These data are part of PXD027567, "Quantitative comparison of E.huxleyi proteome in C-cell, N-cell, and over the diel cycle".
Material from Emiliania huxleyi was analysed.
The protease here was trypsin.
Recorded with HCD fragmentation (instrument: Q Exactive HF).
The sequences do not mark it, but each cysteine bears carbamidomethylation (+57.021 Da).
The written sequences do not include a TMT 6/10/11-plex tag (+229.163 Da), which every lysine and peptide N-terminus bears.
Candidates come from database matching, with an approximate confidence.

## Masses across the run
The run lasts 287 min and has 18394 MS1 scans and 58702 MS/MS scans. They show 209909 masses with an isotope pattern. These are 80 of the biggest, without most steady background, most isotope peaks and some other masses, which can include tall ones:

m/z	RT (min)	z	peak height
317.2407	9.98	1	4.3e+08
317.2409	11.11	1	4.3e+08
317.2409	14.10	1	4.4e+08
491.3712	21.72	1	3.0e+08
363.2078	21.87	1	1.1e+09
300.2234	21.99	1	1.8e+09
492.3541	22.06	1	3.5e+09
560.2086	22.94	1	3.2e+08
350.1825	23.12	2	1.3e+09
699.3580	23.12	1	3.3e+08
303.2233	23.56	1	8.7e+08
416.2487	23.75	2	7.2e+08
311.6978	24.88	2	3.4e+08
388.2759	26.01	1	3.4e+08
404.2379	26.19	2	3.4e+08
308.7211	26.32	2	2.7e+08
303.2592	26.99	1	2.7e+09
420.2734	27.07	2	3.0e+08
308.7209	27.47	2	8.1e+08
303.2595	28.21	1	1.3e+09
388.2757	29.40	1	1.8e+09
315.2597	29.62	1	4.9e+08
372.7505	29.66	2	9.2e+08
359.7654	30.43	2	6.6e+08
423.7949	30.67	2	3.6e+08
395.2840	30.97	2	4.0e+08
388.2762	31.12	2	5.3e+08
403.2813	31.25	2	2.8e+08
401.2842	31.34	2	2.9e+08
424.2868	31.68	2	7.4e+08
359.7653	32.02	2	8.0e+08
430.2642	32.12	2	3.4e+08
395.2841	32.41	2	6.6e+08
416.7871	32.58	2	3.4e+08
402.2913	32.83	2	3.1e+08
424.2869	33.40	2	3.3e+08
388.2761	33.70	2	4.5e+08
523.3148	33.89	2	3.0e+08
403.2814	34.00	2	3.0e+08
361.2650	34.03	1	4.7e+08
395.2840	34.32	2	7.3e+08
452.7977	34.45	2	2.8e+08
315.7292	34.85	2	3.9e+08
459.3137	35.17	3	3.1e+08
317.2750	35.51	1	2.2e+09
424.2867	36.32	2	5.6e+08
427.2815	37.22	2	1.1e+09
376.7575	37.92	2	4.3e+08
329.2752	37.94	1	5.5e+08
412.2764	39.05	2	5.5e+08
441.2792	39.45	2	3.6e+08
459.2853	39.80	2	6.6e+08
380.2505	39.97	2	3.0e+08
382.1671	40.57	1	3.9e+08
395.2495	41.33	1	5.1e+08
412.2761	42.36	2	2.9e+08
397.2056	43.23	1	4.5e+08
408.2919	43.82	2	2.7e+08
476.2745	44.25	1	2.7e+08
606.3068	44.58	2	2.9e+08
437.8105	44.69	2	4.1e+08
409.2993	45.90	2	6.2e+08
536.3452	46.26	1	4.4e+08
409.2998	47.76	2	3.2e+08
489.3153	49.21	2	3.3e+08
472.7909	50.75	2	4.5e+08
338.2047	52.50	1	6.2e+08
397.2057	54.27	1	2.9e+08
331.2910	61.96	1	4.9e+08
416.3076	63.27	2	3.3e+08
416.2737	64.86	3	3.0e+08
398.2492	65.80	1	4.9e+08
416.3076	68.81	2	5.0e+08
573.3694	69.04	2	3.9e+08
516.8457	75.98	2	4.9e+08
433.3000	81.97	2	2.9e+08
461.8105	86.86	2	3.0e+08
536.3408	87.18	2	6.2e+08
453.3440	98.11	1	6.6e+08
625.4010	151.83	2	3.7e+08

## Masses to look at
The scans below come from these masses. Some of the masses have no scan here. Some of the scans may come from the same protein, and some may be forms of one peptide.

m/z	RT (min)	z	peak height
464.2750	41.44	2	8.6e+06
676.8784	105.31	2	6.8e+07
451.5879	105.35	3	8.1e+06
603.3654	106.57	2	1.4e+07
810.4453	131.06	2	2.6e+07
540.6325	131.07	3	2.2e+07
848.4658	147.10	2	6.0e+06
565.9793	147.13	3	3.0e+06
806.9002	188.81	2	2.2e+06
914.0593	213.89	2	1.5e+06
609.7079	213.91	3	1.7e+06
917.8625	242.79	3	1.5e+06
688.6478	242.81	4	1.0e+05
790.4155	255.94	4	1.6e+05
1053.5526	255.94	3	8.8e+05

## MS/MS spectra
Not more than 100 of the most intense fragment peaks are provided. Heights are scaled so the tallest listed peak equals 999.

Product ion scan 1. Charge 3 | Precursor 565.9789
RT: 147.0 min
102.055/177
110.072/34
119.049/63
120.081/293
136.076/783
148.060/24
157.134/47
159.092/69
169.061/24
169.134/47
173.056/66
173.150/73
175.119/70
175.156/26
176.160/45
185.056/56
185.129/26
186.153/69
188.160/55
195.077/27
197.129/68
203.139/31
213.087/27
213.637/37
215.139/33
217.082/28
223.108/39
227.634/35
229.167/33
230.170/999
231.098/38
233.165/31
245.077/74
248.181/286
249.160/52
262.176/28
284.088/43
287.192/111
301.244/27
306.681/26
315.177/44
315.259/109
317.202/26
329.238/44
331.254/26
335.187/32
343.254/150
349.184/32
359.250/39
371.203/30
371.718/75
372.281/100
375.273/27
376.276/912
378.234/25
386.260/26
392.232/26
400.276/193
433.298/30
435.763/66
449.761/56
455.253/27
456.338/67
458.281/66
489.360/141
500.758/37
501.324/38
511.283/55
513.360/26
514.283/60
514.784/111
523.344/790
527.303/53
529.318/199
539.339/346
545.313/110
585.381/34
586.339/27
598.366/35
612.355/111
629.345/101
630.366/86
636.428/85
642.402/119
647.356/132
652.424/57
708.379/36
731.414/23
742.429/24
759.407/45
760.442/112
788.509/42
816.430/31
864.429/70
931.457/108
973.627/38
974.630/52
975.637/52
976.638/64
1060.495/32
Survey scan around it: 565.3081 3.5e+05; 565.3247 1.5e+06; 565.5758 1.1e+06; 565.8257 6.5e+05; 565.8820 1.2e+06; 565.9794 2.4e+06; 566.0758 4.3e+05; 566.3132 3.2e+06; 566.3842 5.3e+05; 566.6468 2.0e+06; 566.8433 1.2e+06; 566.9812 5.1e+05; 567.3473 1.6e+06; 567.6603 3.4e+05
Matched peaks:
m/z 376.276: y1 +K
m/z 523.344: y2 +F
m/z 262.176: y2²⁺
m/z 636.428: y3 +I
m/z 287.192: b1 +G
m/z 400.276: b2 +I
m/z 529.318: b3 +E
m/z 630.366: b4 +T
m/z 759.407: b5 +E
m/z 816.430: b6 +G
m/z 931.457: b7 +D
m/z 1060.495: b8 +E
m/z 359.250: y1-NH3
m/z 612.355: b4-H2O
m/z 372.281: a2
m/z 501.324: a3
m/z 731.414: a5
m/z 102.055: Imm-E
m/z 120.081: Imm-F
m/z 230.170: tag ion
Best hit: GIETEGDEIFK (0.99)
From: F-ATPase gamma subunit (ATPase, R1DKU4)

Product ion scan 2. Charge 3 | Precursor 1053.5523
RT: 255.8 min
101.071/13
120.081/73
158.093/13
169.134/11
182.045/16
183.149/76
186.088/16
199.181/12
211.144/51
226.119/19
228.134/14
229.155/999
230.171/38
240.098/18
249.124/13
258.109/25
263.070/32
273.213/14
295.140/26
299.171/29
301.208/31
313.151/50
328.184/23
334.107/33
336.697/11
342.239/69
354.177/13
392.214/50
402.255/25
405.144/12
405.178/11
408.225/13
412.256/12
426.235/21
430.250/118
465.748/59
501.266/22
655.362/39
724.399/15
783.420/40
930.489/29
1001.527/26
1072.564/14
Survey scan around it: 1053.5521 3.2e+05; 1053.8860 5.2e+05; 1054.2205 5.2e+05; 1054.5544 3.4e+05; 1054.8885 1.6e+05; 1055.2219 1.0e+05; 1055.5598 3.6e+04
Matched peaks:
m/z 229.155: y2 +PL
m/z 342.239: y3 +L
m/z 301.208: b1 +A
m/z 430.250: b2 +E
m/z 655.362: b4 +PQ
m/z 783.420: b5 +Q
m/z 930.489: b6 +F
m/z 1001.527: b7 +A
m/z 1072.564: b8 +A
m/z 211.144: y2-H2O
m/z 273.213: a1
m/z 402.255: a2
m/z 158.093: NA-CO internal
m/z 186.088: NA internal
m/z 226.119: PQ internal
m/z 228.134: LN internal
m/z 240.098: EQ-H2O internal
m/z 258.109: EQ internal
m/z 263.070: DM(+15.99) internal
m/z 295.140: PSQ-H2O internal
m/z 299.171: LNA internal
m/z 313.151: PSQ internal
m/z 334.107: ADM(+15.99) internal
m/z 354.177: PQQ internal
m/z 405.144: AADM(+15.99) internal
m/z 405.178: FEQ internal
m/z 412.256: LLNA internal
m/z 426.235: PSQL internal
m/z 101.071: Imm-Q
m/z 120.081: Imm-F
m/z 230.171: tag ion
Best hit: AEPQQFAADM(+15.99)IFEQEPSQLLNAILPL (0.90)
From: F-ATPase gamma subunit (ATPase, R1DKU4)

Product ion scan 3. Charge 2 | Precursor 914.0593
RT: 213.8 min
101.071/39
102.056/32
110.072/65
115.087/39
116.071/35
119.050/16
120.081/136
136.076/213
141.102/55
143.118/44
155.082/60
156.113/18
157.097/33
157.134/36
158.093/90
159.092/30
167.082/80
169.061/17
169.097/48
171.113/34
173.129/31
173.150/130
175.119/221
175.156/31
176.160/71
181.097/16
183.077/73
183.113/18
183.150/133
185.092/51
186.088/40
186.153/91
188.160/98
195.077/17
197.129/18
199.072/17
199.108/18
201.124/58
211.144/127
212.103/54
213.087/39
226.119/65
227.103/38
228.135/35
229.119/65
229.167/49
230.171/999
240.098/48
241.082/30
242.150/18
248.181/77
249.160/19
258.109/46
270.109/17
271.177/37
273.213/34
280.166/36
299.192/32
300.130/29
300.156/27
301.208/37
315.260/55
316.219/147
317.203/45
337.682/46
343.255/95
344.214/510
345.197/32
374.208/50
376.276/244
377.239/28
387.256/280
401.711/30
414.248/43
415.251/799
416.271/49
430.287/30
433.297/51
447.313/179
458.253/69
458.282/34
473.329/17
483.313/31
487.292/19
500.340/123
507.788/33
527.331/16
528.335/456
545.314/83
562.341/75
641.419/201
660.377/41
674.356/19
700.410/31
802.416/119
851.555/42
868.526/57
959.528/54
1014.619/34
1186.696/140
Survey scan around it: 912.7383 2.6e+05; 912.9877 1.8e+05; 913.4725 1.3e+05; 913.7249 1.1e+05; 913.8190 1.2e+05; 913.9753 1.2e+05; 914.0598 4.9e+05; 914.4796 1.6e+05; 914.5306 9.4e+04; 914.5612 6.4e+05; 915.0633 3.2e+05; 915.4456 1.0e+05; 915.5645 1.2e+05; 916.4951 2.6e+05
Matched peaks:
m/z 175.119: y1 +R
m/z 700.410: y6
m/z 1186.696: y10
m/z 344.214: b1 +N
m/z 415.251: b2 +A
m/z 528.335: b3 +I
m/z 641.419: b4 +L
m/z 851.555: b6 +PL
m/z 1014.619: b7 +Y
m/z 158.093: y1-NH3
m/z 271.177: y2-NH3
m/z 959.528: y8-NH3
m/z 316.219: a1
m/z 387.256: a2
m/z 500.340: a3
m/z 183.150: LP-CO internal
m/z 186.088: GQ internal
m/z 211.144: LP internal
m/z 228.135: LN internal
m/z 242.150: QI internal
m/z 300.130: NGQ internal
m/z 374.208: PLY internal
m/z 487.292: LPLY internal
m/z 101.071: Imm-Q
m/z 136.076: Imm-Y
m/z 230.171: tag ion
Best hit: NAILPLYLNGQILR (0.99)
From: F-ATPase gamma subunit (ATPase, R1DKU4)

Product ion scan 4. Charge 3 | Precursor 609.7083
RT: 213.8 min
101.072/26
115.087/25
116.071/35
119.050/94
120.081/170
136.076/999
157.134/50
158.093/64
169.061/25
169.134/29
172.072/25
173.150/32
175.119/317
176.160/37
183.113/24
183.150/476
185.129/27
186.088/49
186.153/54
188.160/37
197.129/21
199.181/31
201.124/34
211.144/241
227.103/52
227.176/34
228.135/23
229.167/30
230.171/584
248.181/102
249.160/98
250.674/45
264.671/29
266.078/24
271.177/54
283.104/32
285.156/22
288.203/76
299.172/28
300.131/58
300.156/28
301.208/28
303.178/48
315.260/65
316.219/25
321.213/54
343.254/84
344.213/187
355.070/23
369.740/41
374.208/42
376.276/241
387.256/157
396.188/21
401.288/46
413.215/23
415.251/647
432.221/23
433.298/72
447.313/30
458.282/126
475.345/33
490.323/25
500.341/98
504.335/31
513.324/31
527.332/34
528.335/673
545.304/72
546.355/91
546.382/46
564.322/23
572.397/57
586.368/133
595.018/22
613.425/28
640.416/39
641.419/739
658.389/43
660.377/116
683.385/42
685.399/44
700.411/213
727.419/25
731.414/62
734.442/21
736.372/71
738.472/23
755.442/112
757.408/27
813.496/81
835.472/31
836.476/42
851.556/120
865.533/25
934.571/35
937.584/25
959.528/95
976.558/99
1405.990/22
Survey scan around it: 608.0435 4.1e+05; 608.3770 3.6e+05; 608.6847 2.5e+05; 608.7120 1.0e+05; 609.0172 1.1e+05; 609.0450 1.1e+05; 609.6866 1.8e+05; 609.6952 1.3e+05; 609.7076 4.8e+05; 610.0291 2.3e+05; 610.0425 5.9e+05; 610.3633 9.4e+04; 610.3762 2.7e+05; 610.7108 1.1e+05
The same neutral mass as scan 3, at another charge and at about the same time. Shared peaks include that scan's b1, b2, b3, b4, b6, y1 and y6.
Matched peaks:
m/z 175.119: y1 +R
m/z 288.203: y2 +L
m/z 401.288: y3 +I
m/z 586.368: y5 +GQ
m/z 700.411: y6 +N
m/z 813.496: y7 +L
m/z 976.558: y8 +Y
m/z 344.213: b1 +N
m/z 415.251: b2 +A
m/z 528.335: b3 +I
m/z 641.419: b4 +L
m/z 738.472: b5 +P
m/z 851.556: b6 +L
m/z 158.093: y1-NH3
m/z 271.177: y2-NH3
m/z 683.385: y6-NH3
m/z 959.528: y8-NH3
m/z 316.219: a1
m/z 387.256: a2
m/z 500.341: a3
m/z 613.425: a4
m/z 157.134: AI-CO internal
m/z 172.072: NG internal
m/z 183.150: LP-CO internal
m/z 185.129: AI internal
m/z 186.088: GQ internal
m/z 199.181: IL-CO internal
m/z 211.144: LP internal
m/z 227.176: IL internal
m/z 228.135: LN internal
m/z 285.156: LNG internal
m/z 299.172: GQI internal
m/z 300.131: NGQ internal
m/z 374.208: PLY internal
m/z 413.215: LNGQ internal
m/z 101.072: Imm-Q
m/z 136.076: Imm-Y
m/z 230.171: tag ion
Best hit: NAILPLYLNGQILR (0.99)
From: F-ATPase gamma subunit (ATPase, R1DKU4)

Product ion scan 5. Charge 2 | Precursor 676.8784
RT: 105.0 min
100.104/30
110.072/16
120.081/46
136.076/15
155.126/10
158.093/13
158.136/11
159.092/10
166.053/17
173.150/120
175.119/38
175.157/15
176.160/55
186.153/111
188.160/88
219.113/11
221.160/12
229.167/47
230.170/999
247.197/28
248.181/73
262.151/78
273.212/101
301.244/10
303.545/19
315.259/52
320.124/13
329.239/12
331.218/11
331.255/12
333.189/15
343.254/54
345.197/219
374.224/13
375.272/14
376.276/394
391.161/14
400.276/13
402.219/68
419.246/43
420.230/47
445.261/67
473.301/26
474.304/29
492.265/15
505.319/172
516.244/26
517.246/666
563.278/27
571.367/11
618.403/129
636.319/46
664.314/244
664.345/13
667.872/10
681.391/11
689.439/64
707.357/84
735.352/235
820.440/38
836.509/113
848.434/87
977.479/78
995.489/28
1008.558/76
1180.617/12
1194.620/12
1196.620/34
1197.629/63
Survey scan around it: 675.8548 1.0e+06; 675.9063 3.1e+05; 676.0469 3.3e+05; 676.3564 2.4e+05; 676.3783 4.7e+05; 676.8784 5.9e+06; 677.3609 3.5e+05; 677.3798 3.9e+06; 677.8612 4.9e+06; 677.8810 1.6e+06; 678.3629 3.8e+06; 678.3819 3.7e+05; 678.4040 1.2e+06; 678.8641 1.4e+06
Matched peaks:
m/z 376.276: y1 +K
m/z 505.319: y2 +E
m/z 618.403: y3 +I
m/z 689.439: y4 +A
m/z 836.509: y5 +F
m/z 1008.558: y7 +GD
m/z 345.197: b1 +D
m/z 402.219: b2 +G
m/z 517.246: b3 +D
m/z 664.314: b4 +F
m/z 735.352: b5 +A
m/z 848.434: b6 +I
m/z 977.479: b7 +E
m/z 374.224: a2
m/z 636.319: a4
m/z 707.357: a5
m/z 820.440: a6
m/z 667.872: prec-H2O²⁺
m/z 219.113: FA internal
m/z 320.124: GDF internal
m/z 391.161: GDFA internal
m/z 120.081: Imm-F
m/z 230.170: tag ion
Best hit: DGDFAIEK (0.99)
From: F-ATPase gamma subunit (ATPase, R1DKU4)

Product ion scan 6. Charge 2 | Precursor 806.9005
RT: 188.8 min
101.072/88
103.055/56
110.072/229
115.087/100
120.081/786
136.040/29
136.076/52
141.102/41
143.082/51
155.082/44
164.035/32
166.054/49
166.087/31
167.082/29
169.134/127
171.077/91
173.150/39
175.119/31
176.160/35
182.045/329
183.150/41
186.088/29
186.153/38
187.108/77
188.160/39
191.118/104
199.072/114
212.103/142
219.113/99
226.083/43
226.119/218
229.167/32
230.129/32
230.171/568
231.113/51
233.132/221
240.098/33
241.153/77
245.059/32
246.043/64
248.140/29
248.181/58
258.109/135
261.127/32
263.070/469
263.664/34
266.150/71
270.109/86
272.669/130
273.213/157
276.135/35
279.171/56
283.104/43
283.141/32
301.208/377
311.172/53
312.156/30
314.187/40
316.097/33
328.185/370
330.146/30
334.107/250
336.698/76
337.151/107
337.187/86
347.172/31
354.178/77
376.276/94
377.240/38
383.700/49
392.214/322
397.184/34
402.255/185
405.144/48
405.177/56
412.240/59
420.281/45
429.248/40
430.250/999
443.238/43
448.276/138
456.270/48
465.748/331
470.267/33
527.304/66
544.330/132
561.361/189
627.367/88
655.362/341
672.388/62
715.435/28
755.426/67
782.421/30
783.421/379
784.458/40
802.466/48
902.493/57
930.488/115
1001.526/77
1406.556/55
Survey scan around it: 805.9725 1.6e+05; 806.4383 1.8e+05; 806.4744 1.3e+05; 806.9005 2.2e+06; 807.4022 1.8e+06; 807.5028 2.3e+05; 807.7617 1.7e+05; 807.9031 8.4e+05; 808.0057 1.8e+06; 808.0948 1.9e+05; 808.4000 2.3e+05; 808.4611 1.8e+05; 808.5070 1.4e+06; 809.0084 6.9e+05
Against scan 2, this peptide measures about 1545.85 Da lighter. The peaks in common include scan 2's b1, b2, b4, b5, b6 and b7.
Matched peaks:
m/z 166.087: y1 +F
m/z 279.171: y2 +I
m/z 301.208: b1 +A
m/z 430.250: b2 +E
m/z 527.304: b3 +P
m/z 655.362: b4 +Q
m/z 783.421: b5 +Q
m/z 930.488: b6 +F
m/z 1001.526: b7 +A
m/z 412.240: b2-H2O
m/z 273.213: a1
m/z 402.255: a2
m/z 627.367: a4
m/z 755.426: a5
m/z 902.493: a6
m/z 258.109: AAD internal
m/z 334.107: ADM(+15.99) internal
m/z 347.172: QFA internal
m/z 354.178: PQQ internal
m/z 405.144: AADM(+15.99) internal
m/z 405.177: FAAD internal
m/z 101.072: Imm-Q
m/z 120.081: Imm-F
m/z 230.171: tag ion
Best hit: AEPQQFAADM(+15.99)IF (0.99)
From: F-ATPase gamma subunit (ATPase, R1DKU4)

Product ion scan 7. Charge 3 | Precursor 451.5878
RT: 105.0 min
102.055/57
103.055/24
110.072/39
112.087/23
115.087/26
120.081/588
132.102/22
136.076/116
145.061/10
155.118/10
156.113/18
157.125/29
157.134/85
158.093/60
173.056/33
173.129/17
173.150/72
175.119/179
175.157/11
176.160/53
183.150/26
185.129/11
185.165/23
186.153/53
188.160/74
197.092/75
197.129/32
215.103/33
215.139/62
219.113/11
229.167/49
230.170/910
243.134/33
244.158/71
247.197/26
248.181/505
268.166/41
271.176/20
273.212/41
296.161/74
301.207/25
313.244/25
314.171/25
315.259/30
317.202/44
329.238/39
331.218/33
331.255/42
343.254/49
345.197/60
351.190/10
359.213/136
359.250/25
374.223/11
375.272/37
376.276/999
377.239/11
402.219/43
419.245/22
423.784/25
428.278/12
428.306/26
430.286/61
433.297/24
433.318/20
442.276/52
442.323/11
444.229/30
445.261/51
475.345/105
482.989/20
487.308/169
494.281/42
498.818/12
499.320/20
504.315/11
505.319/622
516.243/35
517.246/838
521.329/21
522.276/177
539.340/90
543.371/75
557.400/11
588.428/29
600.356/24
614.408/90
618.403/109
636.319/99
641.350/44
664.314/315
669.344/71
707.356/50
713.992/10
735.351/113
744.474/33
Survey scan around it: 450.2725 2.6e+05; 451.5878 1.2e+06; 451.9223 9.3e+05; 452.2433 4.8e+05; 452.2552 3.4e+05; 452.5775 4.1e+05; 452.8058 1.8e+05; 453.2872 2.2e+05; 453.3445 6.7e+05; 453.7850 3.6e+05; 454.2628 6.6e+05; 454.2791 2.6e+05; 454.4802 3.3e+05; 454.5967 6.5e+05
Same neutral mass as scan 5, at another charge and at about the same time. Recurring here: that scan's b1, b2, b3, b4, b5, y1, y2 and y3.
Matched peaks:
m/z 376.276: y1 +K
m/z 505.319: y2 +E
m/z 618.403: y3 +I
m/z 345.197: b1 +D
m/z 402.219: b2 +G
m/z 517.246: b3 +D
m/z 664.314: b4 +F
m/z 735.351: b5 +A
m/z 359.250: y1-NH3
m/z 487.308: y2-H2O
m/z 244.158: y2-H2O²⁺
m/z 317.202: a1
m/z 374.223: a2
m/z 636.319: a4
m/z 707.356: a5
m/z 145.061: GD-CO internal
m/z 157.134: AI-CO internal
m/z 173.056: GD internal
m/z 185.129: AI internal
m/z 215.139: IE-CO internal
m/z 219.113: FA internal
m/z 243.134: IE internal
m/z 296.161: AIE-H2O internal
m/z 314.171: AIE internal
m/z 102.055: Imm-E
m/z 120.081: Imm-F
m/z 230.170: tag ion
Best hit: DGDFAIEK (0.99)
From: F-ATPase gamma subunit (ATPase, R1DKU4)

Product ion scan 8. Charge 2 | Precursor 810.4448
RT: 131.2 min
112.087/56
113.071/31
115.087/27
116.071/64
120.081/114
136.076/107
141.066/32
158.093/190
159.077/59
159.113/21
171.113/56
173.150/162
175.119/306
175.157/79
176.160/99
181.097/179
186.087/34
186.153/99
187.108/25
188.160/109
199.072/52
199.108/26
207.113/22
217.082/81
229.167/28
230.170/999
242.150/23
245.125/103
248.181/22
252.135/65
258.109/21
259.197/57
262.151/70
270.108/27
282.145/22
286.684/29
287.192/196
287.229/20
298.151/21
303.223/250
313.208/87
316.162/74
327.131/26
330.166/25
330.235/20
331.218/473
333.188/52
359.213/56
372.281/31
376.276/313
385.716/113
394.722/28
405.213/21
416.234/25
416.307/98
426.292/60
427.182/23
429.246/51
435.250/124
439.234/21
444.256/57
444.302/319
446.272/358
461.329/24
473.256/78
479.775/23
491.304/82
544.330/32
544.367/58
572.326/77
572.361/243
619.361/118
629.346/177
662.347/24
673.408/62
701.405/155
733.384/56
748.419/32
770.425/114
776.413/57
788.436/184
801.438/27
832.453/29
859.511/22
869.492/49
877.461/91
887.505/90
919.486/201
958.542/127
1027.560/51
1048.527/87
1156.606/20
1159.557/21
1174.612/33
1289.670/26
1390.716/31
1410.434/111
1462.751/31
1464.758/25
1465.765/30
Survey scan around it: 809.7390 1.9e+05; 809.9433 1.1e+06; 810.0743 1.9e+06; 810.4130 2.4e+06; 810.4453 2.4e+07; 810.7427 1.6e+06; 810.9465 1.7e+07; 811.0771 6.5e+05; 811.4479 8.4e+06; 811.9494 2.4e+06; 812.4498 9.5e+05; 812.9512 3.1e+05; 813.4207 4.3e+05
Matched peaks:
m/z 175.119: y1 +R
m/z 262.151: y2 +S
m/z 333.188: y3 +A
m/z 446.272: y4 +L
m/z 662.347: y6 +SE
m/z 733.384: y7 +A
m/z 832.453: y8 +V
m/z 919.486: y9 +S
m/z 1048.527: y10 +E
m/z 1289.670: y12 +LQ
m/z 331.218: b1 +T
m/z 444.302: b2 +L
m/z 572.361: b3 +Q
m/z 701.405: b4 +E
m/z 788.436: b5 +S
m/z 887.505: b6 +V
m/z 958.542: b7 +A
m/z 1174.612: b9 +SE
m/z 158.093: y1-NH3
m/z 245.125: y2-NH3
m/z 316.162: y3-NH3
m/z 429.246: y4-NH3
m/z 1159.557: y11-NH3
m/z 426.292: b2-H2O
m/z 770.425: b5-H2O
m/z 869.492: b6-H2O
m/z 1027.560: b8-H2O
m/z 1156.606: b9-H2O
m/z 303.223: a1
m/z 416.307: a2
m/z 544.367: a3
m/z 673.408: a4
m/z 859.511: a6
m/z 801.438: prec-H2O²⁺
m/z 141.066: AS-H2O internal
m/z 159.077: AS internal
m/z 159.113: SV-CO internal
m/z 171.113: VA internal
m/z 187.108: SV internal
m/z 199.072: ES-H2O internal
m/z 217.082: ES internal
m/z 242.150: LQ internal
m/z 258.109: QE internal
m/z 330.166: SEL internal
m/z 112.087: Imm-R-NH3
m/z 230.170: tag ion
Best hit: TLQESVASELASR (0.99)
From: F-ATPase gamma subunit (ATPase, R1DKU4)

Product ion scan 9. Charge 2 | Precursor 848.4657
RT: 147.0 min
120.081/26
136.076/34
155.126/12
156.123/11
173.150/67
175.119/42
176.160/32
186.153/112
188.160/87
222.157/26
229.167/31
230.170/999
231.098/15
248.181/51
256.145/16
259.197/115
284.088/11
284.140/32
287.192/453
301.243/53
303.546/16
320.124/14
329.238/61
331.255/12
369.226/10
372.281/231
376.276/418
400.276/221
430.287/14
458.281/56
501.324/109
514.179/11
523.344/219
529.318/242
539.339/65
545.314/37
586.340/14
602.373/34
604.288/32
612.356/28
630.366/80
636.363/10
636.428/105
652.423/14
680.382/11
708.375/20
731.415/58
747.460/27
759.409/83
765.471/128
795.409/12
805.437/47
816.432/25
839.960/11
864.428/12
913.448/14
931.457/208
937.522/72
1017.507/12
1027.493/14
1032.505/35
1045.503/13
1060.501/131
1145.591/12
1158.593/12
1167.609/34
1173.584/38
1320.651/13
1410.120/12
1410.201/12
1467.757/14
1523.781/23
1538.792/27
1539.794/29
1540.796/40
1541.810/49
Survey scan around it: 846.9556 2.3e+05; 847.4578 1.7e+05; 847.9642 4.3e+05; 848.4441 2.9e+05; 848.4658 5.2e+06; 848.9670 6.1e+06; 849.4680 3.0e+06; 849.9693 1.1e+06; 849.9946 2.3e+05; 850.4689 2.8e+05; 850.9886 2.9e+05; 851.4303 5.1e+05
Same neutral mass as scan 1, in a different charge state and at about the same time. Shared peaks include scan 1's b4, b5, b6, b7, b8, y1, y2 and y3.
Matched peaks:
m/z 376.276: y1 +K
m/z 523.344: y2 +F
m/z 636.428: y3 +I
m/z 765.471: y4 +E
m/z 937.522: y6 +GD
m/z 1167.609: y8 +TE
m/z 287.192: b1 +G
m/z 400.276: b2 +I
m/z 529.318: b3 +E
m/z 630.366: b4 +T
m/z 759.409: b5 +E
m/z 816.432: b6 +G
m/z 931.457: b7 +D
m/z 1060.501: b8 +E
m/z 1173.584: b9 +I
m/z 1320.651: b10 +F
m/z 747.460: y4-H2O
m/z 612.356: b4-H2O
m/z 913.448: b7-H2O
m/z 259.197: a1
m/z 372.281: a2
m/z 501.324: a3
m/z 602.373: a4
m/z 731.415: a5
m/z 1032.505: a8
m/z 1145.591: a9
m/z 231.098: ET internal
m/z 120.081: Imm-F
m/z 230.170: tag ion
Best hit: GIETEGDEIFK (0.99)
From: F-ATPase gamma subunit (ATPase, R1DKU4)

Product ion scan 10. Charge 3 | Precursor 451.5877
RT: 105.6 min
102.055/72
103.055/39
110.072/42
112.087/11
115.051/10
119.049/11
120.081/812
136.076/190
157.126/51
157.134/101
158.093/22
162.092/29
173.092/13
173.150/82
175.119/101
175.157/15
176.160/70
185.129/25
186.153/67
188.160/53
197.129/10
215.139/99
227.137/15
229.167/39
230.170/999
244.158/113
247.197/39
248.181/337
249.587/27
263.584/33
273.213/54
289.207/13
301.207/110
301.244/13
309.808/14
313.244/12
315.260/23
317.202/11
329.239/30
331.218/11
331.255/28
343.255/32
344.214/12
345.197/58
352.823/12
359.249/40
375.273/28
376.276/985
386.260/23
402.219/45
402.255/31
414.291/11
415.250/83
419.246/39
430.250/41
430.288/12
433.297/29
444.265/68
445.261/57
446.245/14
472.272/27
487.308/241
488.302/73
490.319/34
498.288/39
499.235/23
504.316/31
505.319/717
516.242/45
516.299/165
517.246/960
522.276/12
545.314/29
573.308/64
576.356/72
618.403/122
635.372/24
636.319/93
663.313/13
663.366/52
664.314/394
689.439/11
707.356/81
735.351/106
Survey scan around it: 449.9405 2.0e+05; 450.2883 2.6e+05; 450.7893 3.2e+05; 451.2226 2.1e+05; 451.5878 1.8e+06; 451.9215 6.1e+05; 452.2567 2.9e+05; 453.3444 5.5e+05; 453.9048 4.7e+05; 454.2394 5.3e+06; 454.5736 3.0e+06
Same precursor as scan 7. Shared peaks include that scan's b1, b2, b3, b4, b5, y1, y2 and y3.
Matched peaks:
m/z 376.276: y1 +K
m/z 505.319: y2 +E
m/z 618.403: y3 +I
m/z 689.439: y4 +A
m/z 345.197: b1 +D
m/z 402.219: b2 +G
m/z 517.246: b3 +D
m/z 664.314: b4 +F
m/z 735.351: b5 +A
m/z 359.249: y1-NH3
m/z 487.308: y2-H2O
m/z 244.158: y2-H2O²⁺
m/z 499.235: b3-H2O
m/z 317.202: a1
m/z 636.319: a4
m/z 707.356: a5
m/z 157.134: AI-CO internal
m/z 185.129: AI internal
m/z 102.055: Imm-E
m/z 120.081: Imm-F
m/z 230.170: tag ion
Best hit: DGDFAIEK (0.99)
From: F-ATPase gamma subunit (ATPase, R1DKU4)

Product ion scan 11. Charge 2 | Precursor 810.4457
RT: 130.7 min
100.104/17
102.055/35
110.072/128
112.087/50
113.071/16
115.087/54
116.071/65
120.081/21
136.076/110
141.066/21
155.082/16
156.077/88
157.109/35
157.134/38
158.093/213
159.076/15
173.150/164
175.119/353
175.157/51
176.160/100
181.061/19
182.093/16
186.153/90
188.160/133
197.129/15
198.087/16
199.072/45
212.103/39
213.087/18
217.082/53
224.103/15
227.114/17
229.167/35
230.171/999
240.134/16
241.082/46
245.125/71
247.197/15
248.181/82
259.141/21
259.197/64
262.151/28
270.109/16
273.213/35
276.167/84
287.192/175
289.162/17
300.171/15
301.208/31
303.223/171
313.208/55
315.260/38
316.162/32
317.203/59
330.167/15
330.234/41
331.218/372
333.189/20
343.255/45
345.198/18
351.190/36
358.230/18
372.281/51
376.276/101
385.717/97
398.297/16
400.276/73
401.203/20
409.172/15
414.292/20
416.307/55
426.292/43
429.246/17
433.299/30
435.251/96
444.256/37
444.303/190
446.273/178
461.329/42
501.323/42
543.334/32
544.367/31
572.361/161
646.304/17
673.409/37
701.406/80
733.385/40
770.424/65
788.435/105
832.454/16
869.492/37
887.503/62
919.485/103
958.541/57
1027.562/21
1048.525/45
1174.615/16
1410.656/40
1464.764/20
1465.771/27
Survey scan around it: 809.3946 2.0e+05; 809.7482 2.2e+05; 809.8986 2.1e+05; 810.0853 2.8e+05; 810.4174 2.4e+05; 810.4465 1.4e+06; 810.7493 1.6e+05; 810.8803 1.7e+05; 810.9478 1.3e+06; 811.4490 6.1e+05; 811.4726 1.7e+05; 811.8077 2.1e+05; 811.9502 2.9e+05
The same precursor as scan 8. The peaks in common include that scan's y1, y2, y3, y4, y7, y8, y9 and y10.
Matched peaks:
m/z 175.119: y1 +R
m/z 262.151: y2 +S
m/z 333.189: y3 +A
m/z 446.273: y4 +L
m/z 733.385: y7 +ASE
m/z 832.454: y8 +V
m/z 919.485: y9 +S
m/z 1048.525: y10 +E
m/z 331.218: b1 +T
m/z 444.303: b2 +L
m/z 572.361: b3 +Q
m/z 701.406: b4 +E
m/z 788.435: b5 +S
m/z 887.503: b6 +V
m/z 958.541: b7 +A
m/z 1174.615: b9 +SE
m/z 157.109: y1-H2O
m/z 158.093: y1-NH3
m/z 245.125: y2-NH3
m/z 316.162: y3-NH3
m/z 429.246: y4-NH3
m/z 426.292: b2-H2O
m/z 770.424: b5-H2O
m/z 869.492: b6-H2O
m/z 1027.562: b8-H2O
m/z 303.223: a1
m/z 416.307: a2
m/z 544.367: a3
m/z 673.409: a4
m/z 330.167: SEL internal
m/z 401.203: ASEL internal
m/z 102.055: Imm-E
m/z 112.087: Imm-R-NH3
m/z 230.171: tag ion
Best hit: TLQESVASELASR (0.99)
From: F-ATPase gamma subunit (ATPase, R1DKU4)

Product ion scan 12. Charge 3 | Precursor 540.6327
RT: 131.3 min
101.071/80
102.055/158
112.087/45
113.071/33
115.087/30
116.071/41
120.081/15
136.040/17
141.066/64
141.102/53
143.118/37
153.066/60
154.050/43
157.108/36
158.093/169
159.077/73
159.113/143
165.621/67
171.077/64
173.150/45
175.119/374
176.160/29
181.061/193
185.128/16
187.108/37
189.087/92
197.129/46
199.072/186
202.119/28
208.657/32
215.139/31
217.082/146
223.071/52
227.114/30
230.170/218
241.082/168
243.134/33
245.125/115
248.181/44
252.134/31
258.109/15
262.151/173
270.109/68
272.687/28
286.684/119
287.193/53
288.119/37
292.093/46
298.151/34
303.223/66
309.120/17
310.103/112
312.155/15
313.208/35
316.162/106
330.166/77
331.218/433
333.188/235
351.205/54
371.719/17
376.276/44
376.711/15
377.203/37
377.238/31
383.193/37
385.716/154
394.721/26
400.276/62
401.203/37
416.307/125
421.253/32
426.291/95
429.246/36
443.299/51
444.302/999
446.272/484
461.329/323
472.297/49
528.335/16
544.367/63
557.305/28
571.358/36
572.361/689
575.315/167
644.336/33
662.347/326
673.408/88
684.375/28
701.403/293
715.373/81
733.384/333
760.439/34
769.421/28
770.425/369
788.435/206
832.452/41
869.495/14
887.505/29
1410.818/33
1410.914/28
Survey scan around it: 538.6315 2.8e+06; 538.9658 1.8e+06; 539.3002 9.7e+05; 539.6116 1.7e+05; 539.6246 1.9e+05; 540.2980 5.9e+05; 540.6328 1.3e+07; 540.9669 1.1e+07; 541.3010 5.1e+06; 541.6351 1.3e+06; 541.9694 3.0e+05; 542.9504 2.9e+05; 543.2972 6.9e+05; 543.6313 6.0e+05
Same neutral mass as scan 11, at another charge. Recurring here: that scan's b5, b6, y1, y2, y3, y4, y7 and y8.
Matched peaks:
m/z 175.119: y1 +R
m/z 262.151: y2 +S
m/z 333.188: y3 +A
m/z 446.272: y4 +L
m/z 575.315: y5 +E
m/z 662.347: y6 +S
m/z 733.384: y7 +A
m/z 832.452: y8 +V
m/z 331.218: b1 +T
m/z 444.302: b2 +L
m/z 572.361: b3 +Q
m/z 701.403: b4 +E
m/z 788.435: b5 +S
m/z 887.505: b6 +V
m/z 157.108: y1-H2O
m/z 158.093: y1-NH3
m/z 245.125: y2-NH3
m/z 316.162: y3-NH3
m/z 429.246: y4-NH3
m/z 557.305: y5-H2O
m/z 644.336: y6-H2O
m/z 715.373: y7-H2O
m/z 426.291: b2-H2O
m/z 684.375: b4-NH3
m/z 770.425: b5-H2O
m/z 869.495: b6-H2O
m/z 303.223: a1
m/z 416.307: a2
m/z 544.367: a3
m/z 673.408: a4
m/z 760.439: a5
m/z 141.066: AS-H2O internal
m/z 159.077: AS internal
m/z 159.113: SV-CO internal
m/z 185.128: LA internal
m/z 187.108: SV internal
m/z 189.087: ES-CO internal
m/z 199.072: ES-H2O internal
m/z 215.139: EL-CO internal
m/z 217.082: ES internal
m/z 243.134: EL internal
m/z 258.109: QE internal
m/z 270.109: ASE-H2O internal
m/z 288.119: ASE internal
m/z 312.155: SEL-H2O internal
m/z 330.166: SEL internal
m/z 401.203: ASEL internal
m/z 101.071: Imm-Q
m/z 102.055: Imm-E
m/z 112.087: Imm-R-NH3
m/z 230.170: tag ion
Best hit: TLQESVASELASR (0.99)
From: F-ATPase gamma subunit (ATPase, R1DKU4)

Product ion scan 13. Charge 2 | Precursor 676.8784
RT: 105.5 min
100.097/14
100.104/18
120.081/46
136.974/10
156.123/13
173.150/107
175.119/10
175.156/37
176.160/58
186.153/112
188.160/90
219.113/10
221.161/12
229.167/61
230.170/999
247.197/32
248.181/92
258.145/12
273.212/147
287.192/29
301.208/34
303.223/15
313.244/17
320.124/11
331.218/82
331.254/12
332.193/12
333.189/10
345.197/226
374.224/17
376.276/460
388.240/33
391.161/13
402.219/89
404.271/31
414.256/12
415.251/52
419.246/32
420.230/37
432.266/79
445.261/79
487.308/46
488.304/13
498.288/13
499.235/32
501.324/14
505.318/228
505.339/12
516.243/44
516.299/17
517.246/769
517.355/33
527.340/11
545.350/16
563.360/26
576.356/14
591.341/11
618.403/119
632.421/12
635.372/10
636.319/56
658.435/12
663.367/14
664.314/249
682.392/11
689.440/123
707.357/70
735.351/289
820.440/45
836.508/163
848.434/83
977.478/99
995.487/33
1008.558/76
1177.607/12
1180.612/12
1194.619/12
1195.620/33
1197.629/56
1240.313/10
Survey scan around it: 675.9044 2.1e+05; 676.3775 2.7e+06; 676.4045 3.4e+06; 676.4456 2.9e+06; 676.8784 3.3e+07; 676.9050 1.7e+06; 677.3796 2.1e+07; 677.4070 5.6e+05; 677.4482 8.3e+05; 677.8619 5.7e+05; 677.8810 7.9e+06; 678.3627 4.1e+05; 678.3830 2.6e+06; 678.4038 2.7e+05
The same precursor as scan 5. The peaks in common include that scan's b6, b7, y1, y2, y3, y4, y5 and y7.
Matched peaks:
m/z 376.276: y1 +K
m/z 505.318: y2 +E
m/z 618.403: y3 +I
m/z 689.440: y4 +A
m/z 836.508: y5 +F
m/z 1008.558: y7 +GD
m/z 345.197: b1 +D
m/z 402.219: b2 +G
m/z 517.246: b3 +D
m/z 664.314: b4 +F
m/z 735.351: b5 +A
m/z 848.434: b6 +I
m/z 977.478: b7 +E
m/z 487.308: y2-H2O
m/z 499.235: b3-H2O
m/z 374.224: a2
m/z 636.319: a4
m/z 707.357: a5
m/z 820.440: a6
m/z 219.113: FA internal
m/z 320.124: GDF internal
m/z 391.161: GDFA internal
m/z 120.081: Imm-F
m/z 230.170: tag ion
Best hit: DGDFAIEK (0.99)
From: F-ATPase gamma subunit (ATPase, R1DKU4)

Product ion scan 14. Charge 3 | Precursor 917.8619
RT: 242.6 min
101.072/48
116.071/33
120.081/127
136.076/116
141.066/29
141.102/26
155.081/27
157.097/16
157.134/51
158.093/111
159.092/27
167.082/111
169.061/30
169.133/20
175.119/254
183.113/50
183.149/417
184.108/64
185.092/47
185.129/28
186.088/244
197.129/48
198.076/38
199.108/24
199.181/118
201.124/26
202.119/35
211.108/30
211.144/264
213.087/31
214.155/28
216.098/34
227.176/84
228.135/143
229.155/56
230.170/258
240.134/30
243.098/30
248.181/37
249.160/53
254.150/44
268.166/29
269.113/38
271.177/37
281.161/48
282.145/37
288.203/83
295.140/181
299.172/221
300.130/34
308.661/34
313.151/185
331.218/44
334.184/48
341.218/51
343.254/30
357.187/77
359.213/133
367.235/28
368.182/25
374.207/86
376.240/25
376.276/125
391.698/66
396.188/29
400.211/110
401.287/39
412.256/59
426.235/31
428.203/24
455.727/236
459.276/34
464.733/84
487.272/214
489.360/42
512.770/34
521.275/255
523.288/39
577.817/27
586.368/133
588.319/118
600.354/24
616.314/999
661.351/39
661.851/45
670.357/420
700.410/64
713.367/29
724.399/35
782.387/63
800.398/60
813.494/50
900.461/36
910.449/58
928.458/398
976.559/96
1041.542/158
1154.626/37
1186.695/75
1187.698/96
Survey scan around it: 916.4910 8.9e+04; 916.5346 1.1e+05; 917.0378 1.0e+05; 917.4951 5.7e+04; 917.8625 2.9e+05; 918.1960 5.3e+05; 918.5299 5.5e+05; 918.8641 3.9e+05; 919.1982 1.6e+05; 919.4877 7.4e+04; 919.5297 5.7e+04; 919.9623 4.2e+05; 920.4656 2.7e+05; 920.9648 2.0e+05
Relative to scan 3, the neutral mass is about 924.46 Da heavier. Shared peaks include scan 3's y1, y6 and y10.
Matched peaks:
m/z 175.119: y1 +R
m/z 288.203: y2 +L
m/z 401.287: y3 +I
m/z 586.368: y5 +GQ
m/z 700.410: y6 +N
m/z 813.494: y7 +L
m/z 976.559: y8 +Y
m/z 1186.695: y10 +PL
m/z 359.213: b1 +E
m/z 487.272: b2 +Q
m/z 616.314: b3 +E
m/z 713.367: b4 +P
m/z 800.398: b5 +S
m/z 928.458: b6 +Q
m/z 1041.542: b7 +L
m/z 1154.626: b8 +L
m/z 158.093: y1-NH3
m/z 271.177: y2-NH3
m/z 782.387: b5-H2O
m/z 910.449: b6-H2O
m/z 331.218: a1
m/z 459.276: a2
m/z 588.319: a3
m/z 900.461: a6
m/z 295.140: PSQ-H2O internal
m/z 299.172: LNA internal
m/z 300.130: NGQ internal
m/z 313.151: PSQ internal
m/z 341.218: LLN internal
m/z 374.207: PLY internal
m/z 412.256: LLNA internal
m/z 426.235: PSQL internal
m/z 101.072: Imm-Q
m/z 136.076: Imm-Y
m/z 230.170: tag ion
m/z 1187.698: y10+i
Best hit: EQEPSQLLNAILPLYLNGQILR (0.99)
From: F-ATPase gamma subunit (ATPase, R1DKU4)

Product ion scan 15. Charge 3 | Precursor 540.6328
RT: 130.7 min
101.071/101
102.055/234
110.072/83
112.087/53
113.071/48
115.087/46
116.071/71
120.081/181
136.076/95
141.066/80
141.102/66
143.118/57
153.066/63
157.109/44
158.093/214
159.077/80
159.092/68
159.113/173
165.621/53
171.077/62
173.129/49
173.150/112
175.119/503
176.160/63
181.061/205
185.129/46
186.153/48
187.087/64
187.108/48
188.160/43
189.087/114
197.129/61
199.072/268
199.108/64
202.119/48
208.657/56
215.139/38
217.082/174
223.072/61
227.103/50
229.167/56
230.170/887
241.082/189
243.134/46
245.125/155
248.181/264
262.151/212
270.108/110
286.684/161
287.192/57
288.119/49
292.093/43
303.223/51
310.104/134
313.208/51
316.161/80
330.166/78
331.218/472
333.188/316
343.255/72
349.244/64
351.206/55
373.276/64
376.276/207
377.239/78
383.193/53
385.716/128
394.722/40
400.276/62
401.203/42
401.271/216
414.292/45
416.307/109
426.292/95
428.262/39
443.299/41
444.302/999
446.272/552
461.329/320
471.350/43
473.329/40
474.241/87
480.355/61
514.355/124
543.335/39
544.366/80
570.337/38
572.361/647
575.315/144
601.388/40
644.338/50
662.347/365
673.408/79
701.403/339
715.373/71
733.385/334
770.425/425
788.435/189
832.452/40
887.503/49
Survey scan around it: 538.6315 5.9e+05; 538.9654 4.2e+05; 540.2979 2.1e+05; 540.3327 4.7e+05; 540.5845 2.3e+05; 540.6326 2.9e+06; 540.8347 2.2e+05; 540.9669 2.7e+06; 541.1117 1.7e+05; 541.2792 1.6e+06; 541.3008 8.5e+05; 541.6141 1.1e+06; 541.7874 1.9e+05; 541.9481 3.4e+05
The same neutral mass as scan 11, at another charge and at about the same time. Shared peaks include that scan's b5, b6, y1, y2, y3, y4, y7 and y8.
Matched peaks:
m/z 175.119: y1 +R
m/z 262.151: y2 +S
m/z 333.188: y3 +A
m/z 446.272: y4 +L
m/z 575.315: y5 +E
m/z 662.347: y6 +S
m/z 733.385: y7 +A
m/z 832.452: y8 +V
m/z 331.218: b1 +T
m/z 444.302: b2 +L
m/z 572.361: b3 +Q
m/z 701.403: b4 +E
m/z 788.435: b5 +S
m/z 887.503: b6 +V
m/z 157.109: y1-H2O
m/z 158.093: y1-NH3
m/z 245.125: y2-NH3
m/z 316.161: y3-NH3
m/z 428.262: y4-H2O
m/z 644.338: y6-H2O
m/z 715.373: y7-H2O
m/z 426.292: b2-H2O
m/z 770.425: b5-H2O
m/z 303.223: a1
m/z 416.307: a2
m/z 544.366: a3
m/z 673.408: a4
m/z 141.066: AS-H2O internal
m/z 159.077: AS internal
m/z 159.113: SV-CO internal
m/z 185.129: LA internal
m/z 187.108: SV internal
m/z 189.087: ES-CO internal
m/z 199.072: ES-H2O internal
m/z 215.139: EL-CO internal
m/z 217.082: ES internal
m/z 243.134: EL internal
m/z 270.108: ASE-H2O internal
m/z 288.119: ASE internal
m/z 330.166: SEL internal
m/z 401.203: ASEL internal
m/z 101.071: Imm-Q
m/z 102.055: Imm-E
m/z 112.087: Imm-R-NH3
m/z 230.170: tag ion
Best hit: TLQESVASELASR (0.99)
From: F-ATPase gamma subunit (ATPase, R1DKU4)

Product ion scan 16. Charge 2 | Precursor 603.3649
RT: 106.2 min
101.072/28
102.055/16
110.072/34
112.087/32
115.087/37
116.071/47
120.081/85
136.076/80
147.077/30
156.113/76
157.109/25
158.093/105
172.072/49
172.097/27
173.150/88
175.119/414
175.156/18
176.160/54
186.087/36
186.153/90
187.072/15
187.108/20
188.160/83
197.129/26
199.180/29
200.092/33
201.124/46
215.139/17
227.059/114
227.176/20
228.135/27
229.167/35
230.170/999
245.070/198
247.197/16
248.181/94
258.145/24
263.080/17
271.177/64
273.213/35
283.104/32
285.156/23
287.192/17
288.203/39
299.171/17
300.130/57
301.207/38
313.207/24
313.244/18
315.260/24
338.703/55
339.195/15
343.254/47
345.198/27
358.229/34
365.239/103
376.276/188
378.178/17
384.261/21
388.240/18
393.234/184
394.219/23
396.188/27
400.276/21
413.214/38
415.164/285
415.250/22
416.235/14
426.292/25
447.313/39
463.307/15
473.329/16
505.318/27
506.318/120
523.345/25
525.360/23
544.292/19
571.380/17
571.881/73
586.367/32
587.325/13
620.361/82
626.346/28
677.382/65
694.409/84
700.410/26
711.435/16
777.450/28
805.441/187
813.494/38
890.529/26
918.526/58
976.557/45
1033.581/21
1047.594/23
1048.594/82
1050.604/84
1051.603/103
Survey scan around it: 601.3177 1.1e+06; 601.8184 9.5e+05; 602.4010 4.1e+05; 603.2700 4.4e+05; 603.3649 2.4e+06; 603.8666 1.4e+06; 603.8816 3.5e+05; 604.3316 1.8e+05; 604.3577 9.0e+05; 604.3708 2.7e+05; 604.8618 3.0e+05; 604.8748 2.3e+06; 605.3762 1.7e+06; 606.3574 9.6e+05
Relative to scan 4, the neutral mass is about 621.39 Da lighter. The peaks in common include scan 4's y1, y2, y5, y6 and y7.
Matched peaks:
m/z 175.119: y1 +R
m/z 288.203: y2 +L
m/z 586.367: y5 +GQI
m/z 700.410: y6 +N
m/z 813.494: y7 +L
m/z 393.234: b1 +Y
m/z 506.318: b2 +L
m/z 620.361: b3 +N
m/z 677.382: b4 +G
m/z 805.441: b5 +Q
m/z 918.526: b6 +I
m/z 157.109: y1-H2O
m/z 158.093: y1-NH3
m/z 271.177: y2-NH3
m/z 384.261: y3-NH3
m/z 365.239: a1
m/z 777.450: a5
m/z 890.529: a6
m/z 285.156: LNG internal
m/z 299.171: GQI internal
m/z 300.130: NGQ internal
m/z 413.214: LNGQ internal
m/z 101.072: Imm-Q
m/z 112.087: Imm-R-NH3
m/z 136.076: Imm-Y
m/z 230.170: tag ion
Best hit: YLNGQILR (0.99)
From: F-ATPase gamma subunit (ATPase, R1DKU4)

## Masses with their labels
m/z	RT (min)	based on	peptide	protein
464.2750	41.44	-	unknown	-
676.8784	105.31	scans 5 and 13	DGDFAIEK	ATPase
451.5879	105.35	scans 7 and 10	DGDFAIEK	ATPase
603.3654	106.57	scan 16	YLNGQILR	ATPase
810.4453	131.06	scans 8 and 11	TLQESVASELASR	ATPase
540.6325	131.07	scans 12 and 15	TLQESVASELASR	ATPase
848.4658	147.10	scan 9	GIETEGDEIFK	ATPase
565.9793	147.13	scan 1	GIETEGDEIFK	ATPase
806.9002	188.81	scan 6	AEPQQFAADM(+15.99)IF	ATPase
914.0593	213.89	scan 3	NAILPLYLNGQILR	ATPase
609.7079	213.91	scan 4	NAILPLYLNGQILR	ATPase
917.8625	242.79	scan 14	EQEPSQLLNAILPLYLNGQILR	ATPase
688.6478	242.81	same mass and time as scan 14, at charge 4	EQEPSQLLNAILPLYLNGQILR	ATPase
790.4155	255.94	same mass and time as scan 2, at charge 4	AEPQQFAADM(+15.99)IFEQEPSQLLNAILPL	ATPase
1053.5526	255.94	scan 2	AEPQQFAADM(+15.99)IFEQEPSQLLNAILPL	ATPase

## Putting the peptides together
- Scans 1, 2, 3, 4, 5, 6, 7, 8, 9, 10, 11, 12, 13, 14, 15 and 16: 8 peptides of F-ATPase gamma subunit (ATPase, R1DKU4). These scans cover residues 241-251, 256-263 and 269-315 of its 359 residues.